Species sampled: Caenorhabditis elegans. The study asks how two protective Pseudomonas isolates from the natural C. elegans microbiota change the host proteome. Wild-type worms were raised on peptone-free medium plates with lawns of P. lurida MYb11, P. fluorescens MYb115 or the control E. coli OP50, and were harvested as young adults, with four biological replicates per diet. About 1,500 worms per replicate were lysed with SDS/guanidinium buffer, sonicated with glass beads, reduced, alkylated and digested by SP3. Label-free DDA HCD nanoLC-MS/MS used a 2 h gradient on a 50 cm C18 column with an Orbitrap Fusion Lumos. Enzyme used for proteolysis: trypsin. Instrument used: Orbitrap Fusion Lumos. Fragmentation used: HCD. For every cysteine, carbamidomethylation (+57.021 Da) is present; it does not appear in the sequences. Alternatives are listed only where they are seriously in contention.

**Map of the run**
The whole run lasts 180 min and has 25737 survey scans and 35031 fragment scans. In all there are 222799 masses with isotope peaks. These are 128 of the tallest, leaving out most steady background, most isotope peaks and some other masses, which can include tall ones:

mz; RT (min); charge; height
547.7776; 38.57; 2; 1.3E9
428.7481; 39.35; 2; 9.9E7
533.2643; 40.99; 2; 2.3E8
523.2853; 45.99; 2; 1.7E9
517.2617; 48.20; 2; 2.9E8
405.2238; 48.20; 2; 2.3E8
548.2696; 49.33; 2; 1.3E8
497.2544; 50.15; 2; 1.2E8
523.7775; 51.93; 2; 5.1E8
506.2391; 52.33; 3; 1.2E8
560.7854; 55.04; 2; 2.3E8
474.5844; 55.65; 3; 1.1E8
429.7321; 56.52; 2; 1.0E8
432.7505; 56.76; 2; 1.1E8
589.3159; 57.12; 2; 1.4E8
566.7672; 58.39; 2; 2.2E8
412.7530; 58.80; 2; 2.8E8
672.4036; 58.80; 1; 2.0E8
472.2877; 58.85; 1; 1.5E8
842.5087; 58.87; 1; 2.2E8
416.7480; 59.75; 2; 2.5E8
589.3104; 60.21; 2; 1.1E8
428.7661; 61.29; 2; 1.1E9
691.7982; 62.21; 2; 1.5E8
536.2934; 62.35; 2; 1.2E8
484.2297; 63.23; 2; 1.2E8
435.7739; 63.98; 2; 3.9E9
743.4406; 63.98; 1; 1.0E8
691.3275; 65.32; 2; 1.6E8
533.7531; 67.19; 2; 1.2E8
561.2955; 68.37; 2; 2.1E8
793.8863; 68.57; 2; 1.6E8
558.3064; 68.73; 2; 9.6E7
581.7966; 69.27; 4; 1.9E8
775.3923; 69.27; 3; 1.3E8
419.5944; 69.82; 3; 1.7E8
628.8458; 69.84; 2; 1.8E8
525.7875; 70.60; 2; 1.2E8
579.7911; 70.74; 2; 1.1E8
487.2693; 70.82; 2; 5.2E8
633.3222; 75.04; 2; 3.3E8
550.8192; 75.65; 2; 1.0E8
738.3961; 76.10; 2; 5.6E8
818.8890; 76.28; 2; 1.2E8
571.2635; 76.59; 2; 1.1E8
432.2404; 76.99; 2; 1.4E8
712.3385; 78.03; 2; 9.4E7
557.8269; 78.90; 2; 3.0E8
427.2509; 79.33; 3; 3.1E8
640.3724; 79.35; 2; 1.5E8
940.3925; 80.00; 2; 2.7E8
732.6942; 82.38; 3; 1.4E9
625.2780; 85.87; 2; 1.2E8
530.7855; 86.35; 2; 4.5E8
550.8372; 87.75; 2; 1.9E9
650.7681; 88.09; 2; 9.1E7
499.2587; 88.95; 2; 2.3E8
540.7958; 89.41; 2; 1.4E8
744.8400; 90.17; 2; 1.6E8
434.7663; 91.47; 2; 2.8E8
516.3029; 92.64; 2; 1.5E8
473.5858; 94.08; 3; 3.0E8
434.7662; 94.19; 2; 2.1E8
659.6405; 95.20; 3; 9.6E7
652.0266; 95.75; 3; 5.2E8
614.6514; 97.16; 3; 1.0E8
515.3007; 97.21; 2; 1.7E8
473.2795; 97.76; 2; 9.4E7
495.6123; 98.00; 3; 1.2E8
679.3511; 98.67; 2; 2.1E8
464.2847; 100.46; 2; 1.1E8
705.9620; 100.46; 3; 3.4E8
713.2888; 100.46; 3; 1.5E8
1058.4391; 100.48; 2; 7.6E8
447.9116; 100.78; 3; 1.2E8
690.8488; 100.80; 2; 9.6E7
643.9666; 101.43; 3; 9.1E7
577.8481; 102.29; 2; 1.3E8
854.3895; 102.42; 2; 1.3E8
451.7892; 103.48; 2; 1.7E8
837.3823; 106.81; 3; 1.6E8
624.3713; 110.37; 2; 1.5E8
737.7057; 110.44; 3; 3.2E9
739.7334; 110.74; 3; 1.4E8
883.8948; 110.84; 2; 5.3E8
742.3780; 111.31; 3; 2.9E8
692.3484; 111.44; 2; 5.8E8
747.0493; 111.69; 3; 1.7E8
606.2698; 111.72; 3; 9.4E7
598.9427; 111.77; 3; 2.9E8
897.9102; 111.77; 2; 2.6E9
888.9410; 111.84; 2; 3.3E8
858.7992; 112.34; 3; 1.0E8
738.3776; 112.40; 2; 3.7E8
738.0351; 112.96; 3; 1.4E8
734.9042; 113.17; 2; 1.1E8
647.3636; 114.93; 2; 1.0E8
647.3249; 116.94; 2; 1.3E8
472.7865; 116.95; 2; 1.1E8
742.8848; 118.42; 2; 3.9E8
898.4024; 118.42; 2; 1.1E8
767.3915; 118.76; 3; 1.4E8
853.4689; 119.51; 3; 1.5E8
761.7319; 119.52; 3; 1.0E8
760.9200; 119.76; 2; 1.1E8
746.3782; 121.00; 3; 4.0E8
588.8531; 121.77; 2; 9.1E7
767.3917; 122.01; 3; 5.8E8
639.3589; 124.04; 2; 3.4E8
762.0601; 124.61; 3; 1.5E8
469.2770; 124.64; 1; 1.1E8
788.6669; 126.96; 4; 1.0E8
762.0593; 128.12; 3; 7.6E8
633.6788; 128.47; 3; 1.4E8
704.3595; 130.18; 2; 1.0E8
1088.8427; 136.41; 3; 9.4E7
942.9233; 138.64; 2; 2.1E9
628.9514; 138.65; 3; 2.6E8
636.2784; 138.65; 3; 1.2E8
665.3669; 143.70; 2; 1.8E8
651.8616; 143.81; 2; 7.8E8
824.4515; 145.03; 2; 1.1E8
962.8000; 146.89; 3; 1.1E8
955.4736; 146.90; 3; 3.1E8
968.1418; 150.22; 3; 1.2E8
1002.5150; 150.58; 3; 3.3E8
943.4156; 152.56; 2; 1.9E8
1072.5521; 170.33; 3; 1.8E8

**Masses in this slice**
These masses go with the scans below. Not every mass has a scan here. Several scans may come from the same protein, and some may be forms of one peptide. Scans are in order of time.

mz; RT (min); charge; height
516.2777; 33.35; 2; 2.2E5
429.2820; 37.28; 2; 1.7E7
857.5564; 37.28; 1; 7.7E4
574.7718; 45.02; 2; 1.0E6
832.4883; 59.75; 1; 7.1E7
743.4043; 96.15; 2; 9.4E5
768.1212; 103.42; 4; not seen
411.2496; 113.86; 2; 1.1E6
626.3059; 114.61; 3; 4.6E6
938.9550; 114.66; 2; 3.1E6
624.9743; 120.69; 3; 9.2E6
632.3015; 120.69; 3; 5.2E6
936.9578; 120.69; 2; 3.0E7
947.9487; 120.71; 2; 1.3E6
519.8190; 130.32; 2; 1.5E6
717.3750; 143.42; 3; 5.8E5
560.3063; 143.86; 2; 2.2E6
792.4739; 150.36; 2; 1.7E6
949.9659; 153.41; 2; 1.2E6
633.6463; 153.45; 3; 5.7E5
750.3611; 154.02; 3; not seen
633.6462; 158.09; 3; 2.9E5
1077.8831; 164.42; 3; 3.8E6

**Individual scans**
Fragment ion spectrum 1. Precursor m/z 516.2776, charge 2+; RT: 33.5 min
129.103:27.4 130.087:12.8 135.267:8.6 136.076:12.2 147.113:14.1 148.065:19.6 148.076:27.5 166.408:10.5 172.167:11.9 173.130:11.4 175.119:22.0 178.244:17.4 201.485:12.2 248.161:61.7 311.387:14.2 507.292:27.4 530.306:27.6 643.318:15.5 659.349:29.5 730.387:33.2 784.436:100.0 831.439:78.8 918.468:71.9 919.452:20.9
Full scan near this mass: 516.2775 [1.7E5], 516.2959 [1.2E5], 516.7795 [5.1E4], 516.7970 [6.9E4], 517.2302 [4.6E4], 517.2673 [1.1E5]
Candidate: ISTAEQNIR
Confidence in the match: very high, 99%
Protein: Intermediate filament protein ifd-2 (ifd-2, Q19782)
Annotated peaks: 173.130 a2, 175.119 y1, 530.306 y4, 659.349 y5, 730.387 y6, 831.439 y7, 918.468 y8

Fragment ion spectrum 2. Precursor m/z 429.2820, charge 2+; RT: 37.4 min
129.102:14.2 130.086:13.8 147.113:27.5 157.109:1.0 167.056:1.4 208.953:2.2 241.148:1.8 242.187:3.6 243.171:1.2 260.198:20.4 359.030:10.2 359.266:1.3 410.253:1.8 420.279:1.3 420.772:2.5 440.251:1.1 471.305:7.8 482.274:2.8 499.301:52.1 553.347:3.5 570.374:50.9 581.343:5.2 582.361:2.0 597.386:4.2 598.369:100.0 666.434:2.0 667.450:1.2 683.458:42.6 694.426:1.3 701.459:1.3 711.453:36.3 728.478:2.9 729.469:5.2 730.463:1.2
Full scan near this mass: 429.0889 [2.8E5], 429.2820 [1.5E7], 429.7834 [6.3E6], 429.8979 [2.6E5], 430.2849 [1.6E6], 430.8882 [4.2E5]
Candidate: RLASAVLK
Confidence in the match: high, 95%
Protein: Large ribosomal subunit protein eL19 (rpl-19, O02639)
Annotated peaks: 129.102 y1-H2O, 130.086 y1-NH3, 147.113 y1, 241.148 b5-H2O(2+), 242.187 y2-H2O, 243.171 y2-NH3, 260.198 y2, 359.266 y3, 410.253 b4-H2O, 420.279 parent-H2O(2+), 420.772 parent-NH3(2+), 471.305 a5, 482.274 b5-NH3, 499.301 b5, 570.374 a6, 581.343 b6-NH3, 598.369 b6, 683.458 a7, 694.426 b7-NH3, 701.459 y7, 711.453 b7

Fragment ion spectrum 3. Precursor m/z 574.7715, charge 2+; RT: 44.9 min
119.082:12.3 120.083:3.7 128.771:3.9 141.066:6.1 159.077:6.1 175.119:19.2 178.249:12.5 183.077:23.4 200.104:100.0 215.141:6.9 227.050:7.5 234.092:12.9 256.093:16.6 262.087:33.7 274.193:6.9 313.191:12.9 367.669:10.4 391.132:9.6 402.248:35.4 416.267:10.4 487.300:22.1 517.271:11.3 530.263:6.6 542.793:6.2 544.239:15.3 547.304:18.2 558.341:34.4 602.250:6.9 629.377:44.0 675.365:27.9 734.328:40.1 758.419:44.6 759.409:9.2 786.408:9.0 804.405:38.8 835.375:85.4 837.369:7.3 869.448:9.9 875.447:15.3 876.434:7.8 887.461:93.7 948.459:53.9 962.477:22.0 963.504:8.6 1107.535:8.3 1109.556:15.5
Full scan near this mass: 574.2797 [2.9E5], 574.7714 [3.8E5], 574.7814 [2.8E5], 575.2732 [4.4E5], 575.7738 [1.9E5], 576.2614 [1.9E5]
Candidate: TCEEAAALGAR
Confidence in the match: very high, 99%
Protein: Glutamine-dependent NAD(+) synthetase (qns-1, Q9XXK6)
Annotated peaks: 175.119 y1, 234.092 a2, 262.087 b2, 313.191 AALG internal, 391.132 b3, 416.267 y4, 487.300 y5, 558.341 y6, 629.377 y7, 758.419 y8, 869.448 y9-H2O, 887.461 y9

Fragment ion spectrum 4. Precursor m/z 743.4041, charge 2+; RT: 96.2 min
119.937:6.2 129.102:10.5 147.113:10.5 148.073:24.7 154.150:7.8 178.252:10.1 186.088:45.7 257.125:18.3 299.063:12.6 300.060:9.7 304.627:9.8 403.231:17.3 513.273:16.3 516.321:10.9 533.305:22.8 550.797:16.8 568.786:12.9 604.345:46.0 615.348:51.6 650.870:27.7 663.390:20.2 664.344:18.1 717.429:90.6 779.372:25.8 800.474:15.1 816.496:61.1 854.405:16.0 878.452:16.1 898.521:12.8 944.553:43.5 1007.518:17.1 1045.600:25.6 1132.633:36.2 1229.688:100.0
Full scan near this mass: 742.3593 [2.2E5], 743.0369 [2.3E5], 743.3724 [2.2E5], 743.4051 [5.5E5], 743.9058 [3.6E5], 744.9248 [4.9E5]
Candidate: ANAPSTQVIASALSR
Confidence in the match: very high, 99%
Protein: Intermediate filament protein ifp-1 (ifp-1, Q09501)
Annotated peaks: 186.088 b2, 257.125 b3, 533.305 y5, 604.345 y6, 615.348 y12(2+), 650.870 y13(2+), 717.429 y7, 816.496 y8, 944.553 y9, 1045.600 y10, 1132.633 y11, 1229.688 y12

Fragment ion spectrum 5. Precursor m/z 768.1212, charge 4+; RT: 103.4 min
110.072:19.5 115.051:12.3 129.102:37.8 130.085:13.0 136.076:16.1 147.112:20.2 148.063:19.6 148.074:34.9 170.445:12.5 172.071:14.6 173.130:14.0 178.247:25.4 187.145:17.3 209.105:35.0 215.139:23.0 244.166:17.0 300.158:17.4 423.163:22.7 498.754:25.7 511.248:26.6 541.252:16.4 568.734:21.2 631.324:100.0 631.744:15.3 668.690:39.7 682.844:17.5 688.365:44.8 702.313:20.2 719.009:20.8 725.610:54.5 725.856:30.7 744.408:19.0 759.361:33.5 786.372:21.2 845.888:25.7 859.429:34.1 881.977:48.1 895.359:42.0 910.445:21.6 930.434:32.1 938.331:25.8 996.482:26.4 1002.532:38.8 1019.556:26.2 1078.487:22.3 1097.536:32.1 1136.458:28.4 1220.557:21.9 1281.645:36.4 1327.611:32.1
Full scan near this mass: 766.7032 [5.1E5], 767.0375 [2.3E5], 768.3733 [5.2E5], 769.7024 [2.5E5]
Candidate: GNP(+15.99)GHDGDDGKP(+15.99)GAP(+15.99)GVIVAITHDIPGGCIK
Confidence in the match: very low, 35%
Other possibilities: anything else (moderate, 65%)
Protein: Cuticle collagen 19 (col-19, P18835), if the peptide is right
Annotated peaks: 110.072 Imm-H, 129.102 y1-H2O, 130.085 y1-NH3, 147.112 y1, 172.071 b2, 423.163 P(+15.99)GHD internal, 498.754 y9(2+), 511.248 P(+15.99)GAP(+15.99)GV internal, 631.324 y6, 668.690 y20(3+), 744.408 y7, 859.429 y8, 881.977 y17(2+), 930.434 b20(2+), 938.331 b10, 996.482 y9, 1002.532 y20(2+), 1097.536 y10, 1281.645 y12

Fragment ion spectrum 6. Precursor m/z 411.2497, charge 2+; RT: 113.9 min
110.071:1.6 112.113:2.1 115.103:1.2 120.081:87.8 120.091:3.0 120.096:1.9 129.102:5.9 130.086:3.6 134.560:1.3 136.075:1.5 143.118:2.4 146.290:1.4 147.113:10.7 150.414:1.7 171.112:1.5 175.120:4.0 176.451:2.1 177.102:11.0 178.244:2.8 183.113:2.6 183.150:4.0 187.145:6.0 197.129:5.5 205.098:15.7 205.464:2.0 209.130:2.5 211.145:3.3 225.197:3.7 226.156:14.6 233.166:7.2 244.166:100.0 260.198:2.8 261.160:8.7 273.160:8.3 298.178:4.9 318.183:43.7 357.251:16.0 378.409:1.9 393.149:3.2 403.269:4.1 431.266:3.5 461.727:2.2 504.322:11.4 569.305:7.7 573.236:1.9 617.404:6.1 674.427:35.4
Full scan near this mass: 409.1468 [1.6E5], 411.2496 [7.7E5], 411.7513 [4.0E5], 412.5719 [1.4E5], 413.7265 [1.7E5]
Candidate: FGLFLPK
Confidence in the match: very high, 99%
Protein: Probable calcium-binding mitochondrial carrier K02F3.2 (K02F3.2, Q21153)
Annotated peaks: 120.081 Imm-F, 129.102 y1-H2O, 130.086 y1-NH3, 143.118 GL-CO internal, 147.113 y1, 171.112 GL internal, 177.102 a2, 183.150 LP-CO internal, 205.098 b2, 211.145 LP internal, 226.156 y2-H2O, 233.166 LF-CO internal, 244.166 y2, 261.160 LF internal, 318.183 b3, 357.251 y3, 431.266 GLFL internal, 504.322 y4, 617.404 y5, 674.427 y6

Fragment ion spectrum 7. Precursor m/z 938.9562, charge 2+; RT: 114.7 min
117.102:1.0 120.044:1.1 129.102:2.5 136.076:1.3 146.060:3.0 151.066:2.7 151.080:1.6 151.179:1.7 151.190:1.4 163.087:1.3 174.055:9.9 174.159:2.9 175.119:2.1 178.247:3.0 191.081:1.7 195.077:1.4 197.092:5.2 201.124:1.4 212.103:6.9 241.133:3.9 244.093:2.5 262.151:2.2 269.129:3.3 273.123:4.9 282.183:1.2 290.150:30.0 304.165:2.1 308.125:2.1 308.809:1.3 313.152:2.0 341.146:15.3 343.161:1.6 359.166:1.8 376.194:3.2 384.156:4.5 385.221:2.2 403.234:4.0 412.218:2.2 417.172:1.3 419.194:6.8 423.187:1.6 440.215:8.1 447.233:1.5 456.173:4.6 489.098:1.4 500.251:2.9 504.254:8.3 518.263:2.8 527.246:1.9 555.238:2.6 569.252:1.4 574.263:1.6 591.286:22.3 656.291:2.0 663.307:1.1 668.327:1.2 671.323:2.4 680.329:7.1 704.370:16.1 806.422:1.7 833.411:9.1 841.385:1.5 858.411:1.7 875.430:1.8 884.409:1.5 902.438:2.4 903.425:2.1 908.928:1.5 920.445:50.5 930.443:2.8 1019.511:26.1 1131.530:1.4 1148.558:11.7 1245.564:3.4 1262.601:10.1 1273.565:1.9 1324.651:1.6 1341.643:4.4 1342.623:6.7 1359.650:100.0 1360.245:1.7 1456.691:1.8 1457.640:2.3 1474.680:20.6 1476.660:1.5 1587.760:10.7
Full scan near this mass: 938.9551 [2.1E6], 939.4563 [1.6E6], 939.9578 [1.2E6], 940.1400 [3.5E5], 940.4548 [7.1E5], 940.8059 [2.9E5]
Candidate: VW(+3.99)LDPNEVSEISGANSR
Confidence in the match: high, 85%
Other possibilities: anything else (very low, 15%)
Protein: Large ribosomal subunit protein eL19 (rpl-19, O02639)
Annotated peaks: 175.119 y1, 201.124 IS internal, 212.103 PN internal, 244.093 NE internal, 262.151 y2, 290.150 b2, 304.165 W(+3.99)L internal, 341.146 PNE internal, 343.161 NEV internal, 359.166 y3-NH3, 376.194 y3, 385.221 b3-H2O, 403.234 b3, 419.194 W(+3.99)LD internal, 440.215 LDPN internal, 447.233 y4, 456.173 DPNE internal, 500.251 b4-H2O, 504.254 y5, 518.263 b4, 527.246 PNEVS internal, 574.263 y6-NH3, 591.286 y6, 656.291 PNEVSE internal, 671.323 y13-H2O(2+), 680.329 y13(2+), 704.370 y7, 833.411 y8, 902.438 y9-H2O, 903.425 y9-NH3, 920.445 y9, 930.443 parent-NH3(2+), 1019.511 y10, 1131.530 y11-NH3, 1148.558 y11, 1245.564 y12-NH3, 1262.601 y12, 1341.643 y13-H2O, 1342.623 y13-NH3, 1359.650 y13, 1457.640 y14-NH3, 1474.680 y14, 1587.760 y15

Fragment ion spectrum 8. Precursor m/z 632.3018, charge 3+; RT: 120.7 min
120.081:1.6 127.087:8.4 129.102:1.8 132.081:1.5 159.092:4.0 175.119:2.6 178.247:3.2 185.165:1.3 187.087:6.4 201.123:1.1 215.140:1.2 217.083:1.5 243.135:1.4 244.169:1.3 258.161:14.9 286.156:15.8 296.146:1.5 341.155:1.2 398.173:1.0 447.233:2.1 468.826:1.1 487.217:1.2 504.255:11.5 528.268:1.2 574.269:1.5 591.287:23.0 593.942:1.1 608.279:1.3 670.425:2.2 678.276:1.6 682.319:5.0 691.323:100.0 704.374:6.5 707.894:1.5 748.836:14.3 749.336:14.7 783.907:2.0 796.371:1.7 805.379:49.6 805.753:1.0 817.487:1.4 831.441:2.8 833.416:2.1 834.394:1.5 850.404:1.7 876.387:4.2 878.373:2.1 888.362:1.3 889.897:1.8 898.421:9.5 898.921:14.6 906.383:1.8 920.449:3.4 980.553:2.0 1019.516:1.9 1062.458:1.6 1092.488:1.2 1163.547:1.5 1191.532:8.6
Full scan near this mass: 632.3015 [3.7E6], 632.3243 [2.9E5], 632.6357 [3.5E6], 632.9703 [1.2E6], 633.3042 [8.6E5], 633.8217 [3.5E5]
Against scan 7, the neutral mass is about 17.99 Da heavier. The peaks in common include that scan's y1, y4, y5, y6, y7, y8, y9 and y10.
Candidate: VWLDPNEVSEISGANSR and a sodium ion in place of a proton (+21.982 Da), position not fixed by the fragments
Confidence in the match: high, 90%
Protein: Large ribosomal subunit protein eL19 (rpl-19, O02639)
Annotated peaks: 159.092 Imm-W, 175.119 y1, 201.123 IS internal, 215.140 EI-CO internal, 217.083 SE internal, 243.135 EI internal, 258.161 a2, 286.156 b2, 296.146 y6(2+), 447.233 y4, 504.255 y5, 591.287 y6, 678.276 PNE(+21.98)VSE internal, 682.319 y13-H2O(2+), 691.323 y13(2+), 704.374 y7, 748.836 y14(2+), 749.336 y14(2+)+i, 796.371 y15-H2O(2+), 805.379 y15(2+), 833.416 y8, 876.387 b7, 889.897 y16-NH3(2+), 898.421 y16(2+), 898.921 y16(2+)+i, 920.449 y9, 1019.516 y10, 1163.547 a10, 1191.532 b10

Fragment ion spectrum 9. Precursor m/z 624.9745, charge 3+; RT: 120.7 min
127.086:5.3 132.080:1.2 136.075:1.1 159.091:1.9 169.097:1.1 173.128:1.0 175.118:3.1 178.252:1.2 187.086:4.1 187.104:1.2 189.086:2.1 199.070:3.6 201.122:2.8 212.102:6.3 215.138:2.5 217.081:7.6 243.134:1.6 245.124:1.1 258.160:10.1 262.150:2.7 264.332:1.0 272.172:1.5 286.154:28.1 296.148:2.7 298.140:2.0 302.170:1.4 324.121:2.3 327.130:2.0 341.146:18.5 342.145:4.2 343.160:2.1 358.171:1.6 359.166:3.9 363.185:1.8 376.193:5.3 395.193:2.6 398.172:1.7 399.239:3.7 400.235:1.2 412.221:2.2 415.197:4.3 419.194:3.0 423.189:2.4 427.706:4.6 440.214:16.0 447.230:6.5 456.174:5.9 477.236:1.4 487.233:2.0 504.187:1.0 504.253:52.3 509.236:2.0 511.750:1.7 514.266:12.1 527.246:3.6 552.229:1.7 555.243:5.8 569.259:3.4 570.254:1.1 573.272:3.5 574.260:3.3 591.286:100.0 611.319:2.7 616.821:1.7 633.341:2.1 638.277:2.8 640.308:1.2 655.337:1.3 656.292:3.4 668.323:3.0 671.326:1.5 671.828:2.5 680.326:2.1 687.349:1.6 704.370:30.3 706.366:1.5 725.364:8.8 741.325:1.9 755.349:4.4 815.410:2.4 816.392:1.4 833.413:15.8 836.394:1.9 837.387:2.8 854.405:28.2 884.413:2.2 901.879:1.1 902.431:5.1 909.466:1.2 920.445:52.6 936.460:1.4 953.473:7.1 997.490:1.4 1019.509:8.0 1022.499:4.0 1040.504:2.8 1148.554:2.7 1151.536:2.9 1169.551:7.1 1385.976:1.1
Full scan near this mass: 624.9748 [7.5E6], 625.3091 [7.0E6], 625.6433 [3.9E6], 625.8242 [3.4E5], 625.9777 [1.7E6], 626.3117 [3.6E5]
Relative to scan 7, the neutral mass is about 4.00 Da lighter. Recurring here: scan 7's y5, y6, y7, y8, y9, y10, y11 and y13(2+). Shifted by that mass: scan 7's b2 to 286.154, b3 to 399.239, b4 to 514.266.
Candidate: VWLDPNEVSEISGANSR
Confidence in the match: very high, 99%
Protein: Large ribosomal subunit protein eL19 (rpl-19, O02639)
Annotated peaks: 159.091 Imm-W, 173.128 IS-CO internal, 175.118 y1, 189.086 SE-CO internal, 199.070 SE-H2O internal, 201.122 IS internal, 212.102 PN internal, 215.138 EI-CO internal, 217.081 SE internal, 243.134 EI internal, 245.124 y2-NH3, 258.160 a2, 262.150 y2, 286.154 b2, 296.148 y6(2+), 327.130 DPN internal, 341.146 PNE internal, 343.160 NEV internal, 359.166 y3-NH3, 376.193 y3, 399.239 b3, 415.197 WLD internal, 440.214 LDPN internal, 447.230 y4, 456.174 DPNE internal, 504.253 y5, 514.266 b4, 527.246 PNEVS internal, 573.272 y6-H2O, 574.260 y6-NH3, 591.286 y6, 611.319 b5, 656.292 PNEVSE internal, 671.326 y13-H2O(2+), 671.828 y13-H2O(2+)+i, 680.326 y13(2+), 687.349 y7-NH3, 704.370 y7, 725.364 b6, 815.410 y8-H2O, 816.392 y8-NH3, 833.413 y8, 836.394 b7-H2O, 837.387 b7-NH3, 854.405 b7, 902.431 y9-H2O, 920.445 y9, 953.473 b8, 1019.509 y10, 1022.499 b9-H2O, 1040.504 b9, 1148.554 y11, 1151.536 b10-H2O, 1169.551 b10

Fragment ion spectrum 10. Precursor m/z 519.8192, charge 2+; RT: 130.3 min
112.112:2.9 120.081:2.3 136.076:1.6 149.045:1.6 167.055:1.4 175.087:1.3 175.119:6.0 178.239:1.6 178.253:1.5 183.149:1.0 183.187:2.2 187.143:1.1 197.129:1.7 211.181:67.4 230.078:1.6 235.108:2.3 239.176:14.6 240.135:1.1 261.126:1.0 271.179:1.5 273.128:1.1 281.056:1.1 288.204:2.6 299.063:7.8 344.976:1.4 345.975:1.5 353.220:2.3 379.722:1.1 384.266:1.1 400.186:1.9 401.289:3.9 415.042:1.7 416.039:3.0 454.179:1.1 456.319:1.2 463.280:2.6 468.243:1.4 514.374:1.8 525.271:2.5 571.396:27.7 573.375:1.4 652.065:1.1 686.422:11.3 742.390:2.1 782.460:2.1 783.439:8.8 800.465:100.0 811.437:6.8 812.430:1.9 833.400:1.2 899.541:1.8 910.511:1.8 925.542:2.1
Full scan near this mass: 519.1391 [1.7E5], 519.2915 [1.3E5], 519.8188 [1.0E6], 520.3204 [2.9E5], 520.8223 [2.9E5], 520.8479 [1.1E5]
Candidate: (+26.02)-LVNDGLIIR
Confidence in the match: moderate, 70%
Other possibilities: anything else (very low, 30%)
Protein: Large ribosomal subunit protein eL19 (rpl-19, O02639), if the peptide is right
Annotated peaks: 112.112 a1, 175.119 y1, 211.181 a2, 230.078 ND internal, 239.176 b2, 271.179 y2-NH3, 288.204 y2, 353.220 b3, 384.266 y3-NH3, 400.186 NDGL internal, 401.289 y3, 468.243 b4, 514.374 y4, 525.271 b5, 571.396 y5, 686.422 y6, 782.460 y7-H2O, 783.439 y7-NH3, 800.465 y7, 899.541 y8

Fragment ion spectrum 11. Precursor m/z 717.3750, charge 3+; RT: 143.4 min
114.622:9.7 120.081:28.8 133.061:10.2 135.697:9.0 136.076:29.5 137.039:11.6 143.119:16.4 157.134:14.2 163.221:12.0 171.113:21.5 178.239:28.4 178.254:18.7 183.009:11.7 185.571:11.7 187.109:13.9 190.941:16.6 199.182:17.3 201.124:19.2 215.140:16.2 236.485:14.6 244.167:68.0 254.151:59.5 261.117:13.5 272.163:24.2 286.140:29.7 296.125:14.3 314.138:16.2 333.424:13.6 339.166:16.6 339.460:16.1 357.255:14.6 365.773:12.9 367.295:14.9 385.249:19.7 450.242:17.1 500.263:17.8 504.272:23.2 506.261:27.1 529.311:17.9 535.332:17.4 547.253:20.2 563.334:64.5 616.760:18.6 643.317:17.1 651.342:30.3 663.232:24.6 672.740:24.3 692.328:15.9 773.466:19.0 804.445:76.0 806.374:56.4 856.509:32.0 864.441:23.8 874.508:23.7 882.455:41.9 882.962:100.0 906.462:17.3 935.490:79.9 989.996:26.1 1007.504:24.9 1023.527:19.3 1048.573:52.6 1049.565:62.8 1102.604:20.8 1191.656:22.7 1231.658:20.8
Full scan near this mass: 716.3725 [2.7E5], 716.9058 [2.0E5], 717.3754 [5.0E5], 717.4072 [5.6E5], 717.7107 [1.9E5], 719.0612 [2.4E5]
Candidate: AAGIHIPLTLDELNADFDPK
Confidence in the match: very high, 99%
Protein: Protein KRI1 homolog (CELE_F54C9.9, Q20760)
Annotated peaks: 120.081 Imm-F, 244.167 y2, 450.242 b5, 506.261 y4, 535.332 a6, 563.334 b6, 692.328 y6, 773.466 b8, 806.374 y7, 856.509 b9-H2O, 874.508 b9, 1102.604 b11, 1231.658 b12

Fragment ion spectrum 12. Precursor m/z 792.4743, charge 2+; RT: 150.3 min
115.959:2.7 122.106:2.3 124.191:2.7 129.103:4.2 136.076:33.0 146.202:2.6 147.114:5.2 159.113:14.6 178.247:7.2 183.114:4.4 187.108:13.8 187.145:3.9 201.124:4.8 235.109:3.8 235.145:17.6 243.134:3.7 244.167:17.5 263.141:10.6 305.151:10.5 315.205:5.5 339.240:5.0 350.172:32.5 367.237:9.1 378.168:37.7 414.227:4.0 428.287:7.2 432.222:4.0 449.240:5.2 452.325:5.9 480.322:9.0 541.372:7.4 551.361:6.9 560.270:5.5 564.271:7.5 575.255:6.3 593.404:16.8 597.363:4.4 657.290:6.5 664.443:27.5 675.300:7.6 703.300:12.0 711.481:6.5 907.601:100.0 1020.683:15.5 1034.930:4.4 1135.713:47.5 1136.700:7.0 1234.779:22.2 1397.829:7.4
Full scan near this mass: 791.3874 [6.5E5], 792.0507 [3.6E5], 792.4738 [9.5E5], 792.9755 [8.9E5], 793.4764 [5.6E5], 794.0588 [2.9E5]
Candidate: SVYVDLPVGLILAPK
Confidence in the match: very high, 99%
Protein: Intermediate filament protein ifp-1 (ifp-1, Q09501)
Annotated peaks: 129.103 y1-H2O, 136.076 Imm-Y, 147.114 y1, 159.113 a2, 187.108 b2, 235.145 VY-CO internal, 244.167 y2, 263.141 VY internal, 315.205 y3, 350.172 b3, 367.237 LPVG internal, 378.168 YVD internal, 428.287 y4, 449.240 b4, 480.322 PVGLI internal, 541.372 y5, 564.271 b5, 593.404 PVGLIL internal, 711.481 y7, 907.601 y9, 1020.683 y10, 1135.713 y11, 1234.779 y12, 1397.829 y13

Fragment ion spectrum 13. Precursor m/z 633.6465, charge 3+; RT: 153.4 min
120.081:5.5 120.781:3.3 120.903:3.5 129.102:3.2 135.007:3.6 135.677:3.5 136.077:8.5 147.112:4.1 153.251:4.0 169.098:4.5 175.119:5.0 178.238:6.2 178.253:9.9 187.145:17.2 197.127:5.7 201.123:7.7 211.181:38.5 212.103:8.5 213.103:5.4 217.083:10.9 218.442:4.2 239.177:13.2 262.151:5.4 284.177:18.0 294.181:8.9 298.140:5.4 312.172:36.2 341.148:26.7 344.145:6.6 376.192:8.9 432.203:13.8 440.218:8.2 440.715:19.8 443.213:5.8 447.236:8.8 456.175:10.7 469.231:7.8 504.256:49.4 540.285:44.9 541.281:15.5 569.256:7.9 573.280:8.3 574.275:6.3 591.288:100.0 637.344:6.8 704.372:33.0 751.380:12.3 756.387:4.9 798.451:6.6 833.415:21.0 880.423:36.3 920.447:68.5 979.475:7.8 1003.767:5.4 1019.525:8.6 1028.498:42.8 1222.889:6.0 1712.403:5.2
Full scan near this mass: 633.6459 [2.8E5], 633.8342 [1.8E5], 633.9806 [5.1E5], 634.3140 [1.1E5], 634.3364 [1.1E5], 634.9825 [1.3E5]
Relative to scan 9, the neutral mass is about 26.02 Da heavier. The peaks in common include that scan's y3, y4, y5, y6, y7, y8, y9 and y10. Shifted by that mass: that scan's b2 to 312.172, b4 to 540.285, b5 to 637.344, b6 to 751.380, b7 to 880.423.
Candidate: (+26.02)-VWLDPNEVSEISGANSR
Confidence in the match: high, 90%
Protein: Large ribosomal subunit protein eL19 (rpl-19, O02639)
Annotated peaks: 175.119 y1, 201.123 IS internal, 212.103 PN internal, 217.083 SE internal, 262.151 y2, 284.177 a2, 312.172 b2, 341.148 PNE internal, 376.192 y3, 440.218 LDPN internal, 447.236 y4, 456.175 DPNE internal, 504.256 y5, 540.285 b4, 573.280 y6-H2O, 591.288 y6, 637.344 b5, 704.372 y7, 751.380 b6, 833.415 y8, 880.423 b7, 920.447 y9, 1019.525 y10

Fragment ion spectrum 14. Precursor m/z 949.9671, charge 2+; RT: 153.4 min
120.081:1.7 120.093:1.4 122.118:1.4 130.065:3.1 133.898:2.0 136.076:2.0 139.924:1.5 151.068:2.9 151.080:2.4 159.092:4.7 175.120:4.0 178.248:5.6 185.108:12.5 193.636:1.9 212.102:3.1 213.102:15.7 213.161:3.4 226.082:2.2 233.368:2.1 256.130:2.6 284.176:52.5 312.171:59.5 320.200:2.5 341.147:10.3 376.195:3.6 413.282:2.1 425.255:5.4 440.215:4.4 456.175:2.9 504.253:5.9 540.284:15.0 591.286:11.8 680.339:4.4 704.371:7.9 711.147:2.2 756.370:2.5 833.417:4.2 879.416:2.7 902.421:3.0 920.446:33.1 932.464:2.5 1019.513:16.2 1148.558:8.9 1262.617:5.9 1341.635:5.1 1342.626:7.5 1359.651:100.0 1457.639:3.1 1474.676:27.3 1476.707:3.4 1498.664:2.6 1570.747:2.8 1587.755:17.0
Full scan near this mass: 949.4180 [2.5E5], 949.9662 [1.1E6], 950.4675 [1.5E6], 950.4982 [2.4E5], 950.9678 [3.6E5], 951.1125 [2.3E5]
The same neutral mass as scan 13, in a different charge state and at about the same time. The peaks in common include scan 13's y1, y3, y5, y6, y7, y8, y9 and y10.
Candidate: (+26.02)-VWLDPNEVSEISGANSR
Confidence in the match: moderate, 80%
Other possibilities: anything else (very low, 20%)
Protein: Large ribosomal subunit protein eL19 (rpl-19, O02639), if the peptide is right
Annotated peaks: 159.092 Imm-W, 175.120 y1, 212.102 PN internal, 284.176 a2, 312.171 b2, 341.147 PNE internal, 376.195 y3, 425.255 b3, 440.215 LDPN internal, 456.175 DPNE internal, 504.253 y5, 540.284 b4, 591.286 y6, 680.339 y13(2+), 704.371 y7, 833.417 y8, 920.446 y9, 1019.513 y10, 1148.558 y11, 1341.635 y13-H2O, 1342.626 y13-NH3, 1359.651 y13, 1457.639 y14-NH3, 1474.676 y14, 1570.747 y15-NH3, 1587.755 y15

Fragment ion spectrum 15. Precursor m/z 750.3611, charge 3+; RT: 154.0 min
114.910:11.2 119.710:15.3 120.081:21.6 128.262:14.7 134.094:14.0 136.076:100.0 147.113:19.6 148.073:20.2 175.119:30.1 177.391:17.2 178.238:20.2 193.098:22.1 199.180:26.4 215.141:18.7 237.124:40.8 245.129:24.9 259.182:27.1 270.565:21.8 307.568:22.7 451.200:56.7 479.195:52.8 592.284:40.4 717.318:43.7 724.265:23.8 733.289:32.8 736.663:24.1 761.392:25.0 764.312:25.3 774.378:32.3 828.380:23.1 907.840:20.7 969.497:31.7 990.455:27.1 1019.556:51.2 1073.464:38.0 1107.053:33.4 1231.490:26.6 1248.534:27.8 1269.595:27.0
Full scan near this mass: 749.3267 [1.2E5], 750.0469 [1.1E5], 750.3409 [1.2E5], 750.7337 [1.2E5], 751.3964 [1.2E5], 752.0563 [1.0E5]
Candidate: no reliable match

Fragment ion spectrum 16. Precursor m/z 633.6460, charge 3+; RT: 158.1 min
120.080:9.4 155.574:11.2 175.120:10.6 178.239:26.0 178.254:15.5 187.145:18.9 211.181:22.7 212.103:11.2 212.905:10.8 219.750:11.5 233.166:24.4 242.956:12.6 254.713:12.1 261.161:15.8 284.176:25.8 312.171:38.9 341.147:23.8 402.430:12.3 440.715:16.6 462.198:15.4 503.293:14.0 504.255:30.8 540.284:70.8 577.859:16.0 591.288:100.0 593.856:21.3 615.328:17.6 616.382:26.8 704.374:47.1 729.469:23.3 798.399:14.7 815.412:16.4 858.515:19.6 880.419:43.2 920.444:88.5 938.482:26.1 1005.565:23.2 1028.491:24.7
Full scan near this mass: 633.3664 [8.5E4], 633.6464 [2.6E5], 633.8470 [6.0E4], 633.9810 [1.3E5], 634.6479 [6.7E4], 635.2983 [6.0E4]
The same precursor as scan 13, but 5 min later. Shared peaks include scan 13's b2, b4, b7, y1, y5, y6, y7 and y9.
Candidate: (+26.02)-VWLDPNEVSEISGANSR
Confidence in the match: high, 85%
Other possibilities: anything else (very low, 15%)
Protein: Large ribosomal subunit protein eL19 (rpl-19, O02639)
Annotated peaks: 175.120 y1, 212.103 PN internal, 284.176 a2, 312.171 b2, 341.147 PNE internal, 504.255 y5, 540.284 b4, 591.288 y6, 704.374 y7, 815.412 y8-H2O, 880.419 b7, 920.444 y9

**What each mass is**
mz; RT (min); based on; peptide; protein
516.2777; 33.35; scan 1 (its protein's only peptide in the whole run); ISTAEQNIR; ifd-2 (rests on one peptide)
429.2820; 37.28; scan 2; RLASAVLK; rpl-19
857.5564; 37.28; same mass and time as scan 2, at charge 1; RLASAVLK; rpl-19
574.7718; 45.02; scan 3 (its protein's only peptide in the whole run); TCEEAAALGAR; qns-1 (rests on one peptide)
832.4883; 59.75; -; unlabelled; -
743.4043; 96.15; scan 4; ANAPSTQVIASALSR; ifp-1
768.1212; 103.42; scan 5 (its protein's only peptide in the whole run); GNP(+15.99)GHDGDDGKP(+15.99)GAP(+15.99)GVIVAITHDIPGGCIK (only a guess); col-19, if the peptide is right (rests on one peptide)
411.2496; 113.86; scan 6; FGLFLPK; K02F3.2
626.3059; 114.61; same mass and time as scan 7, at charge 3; VW(+3.99)LDPNEVSEISGANSR; rpl-19
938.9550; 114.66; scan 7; VW(+3.99)LDPNEVSEISGANSR; rpl-19
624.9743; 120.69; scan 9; VWLDPNEVSEISGANSR; rpl-19
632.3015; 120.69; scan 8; VWLDPNEVSEISGANSR with a sodium ion in place of a proton (+21.982 Da); the site is not settled; rpl-19
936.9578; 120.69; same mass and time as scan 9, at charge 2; VWLDPNEVSEISGANSR; rpl-19
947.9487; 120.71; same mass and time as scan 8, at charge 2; VWLDPNEVSEISGANSR and a sodium ion in place of a proton (+21.982 Da), position not fixed by the fragments; rpl-19
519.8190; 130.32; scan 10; (+26.02)-LVNDGLIIR (uncertain); rpl-19, if the peptide is right
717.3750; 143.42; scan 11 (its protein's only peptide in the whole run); AAGIHIPLTLDELNADFDPK; Protein KRI1 homolog (Q20760) (rests on one peptide)
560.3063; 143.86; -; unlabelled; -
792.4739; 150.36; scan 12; SVYVDLPVGLILAPK; ifp-1
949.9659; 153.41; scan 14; (+26.02)-VWLDPNEVSEISGANSR (uncertain); rpl-19, if the peptide is right
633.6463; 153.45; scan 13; (+26.02)-VWLDPNEVSEISGANSR; rpl-19
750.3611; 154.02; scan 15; unlabelled; -
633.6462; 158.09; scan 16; (+26.02)-VWLDPNEVSEISGANSR; rpl-19
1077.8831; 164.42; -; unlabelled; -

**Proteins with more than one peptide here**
- Scans 2, 7, 8, 9, 13 and 16: 2 peptides of Large ribosomal subunit protein eL19 (rpl-19, O02639). These scans cover residues 9-16 and 22-38 of its 198 residues. Scans 10 and 14 may belong here too.
- Scans 4 and 12: 2 peptides of Intermediate filament protein ifp-1 (ifp-1, Q09501). These scans cover residues 372-386 and 701-715 of its 776 residues.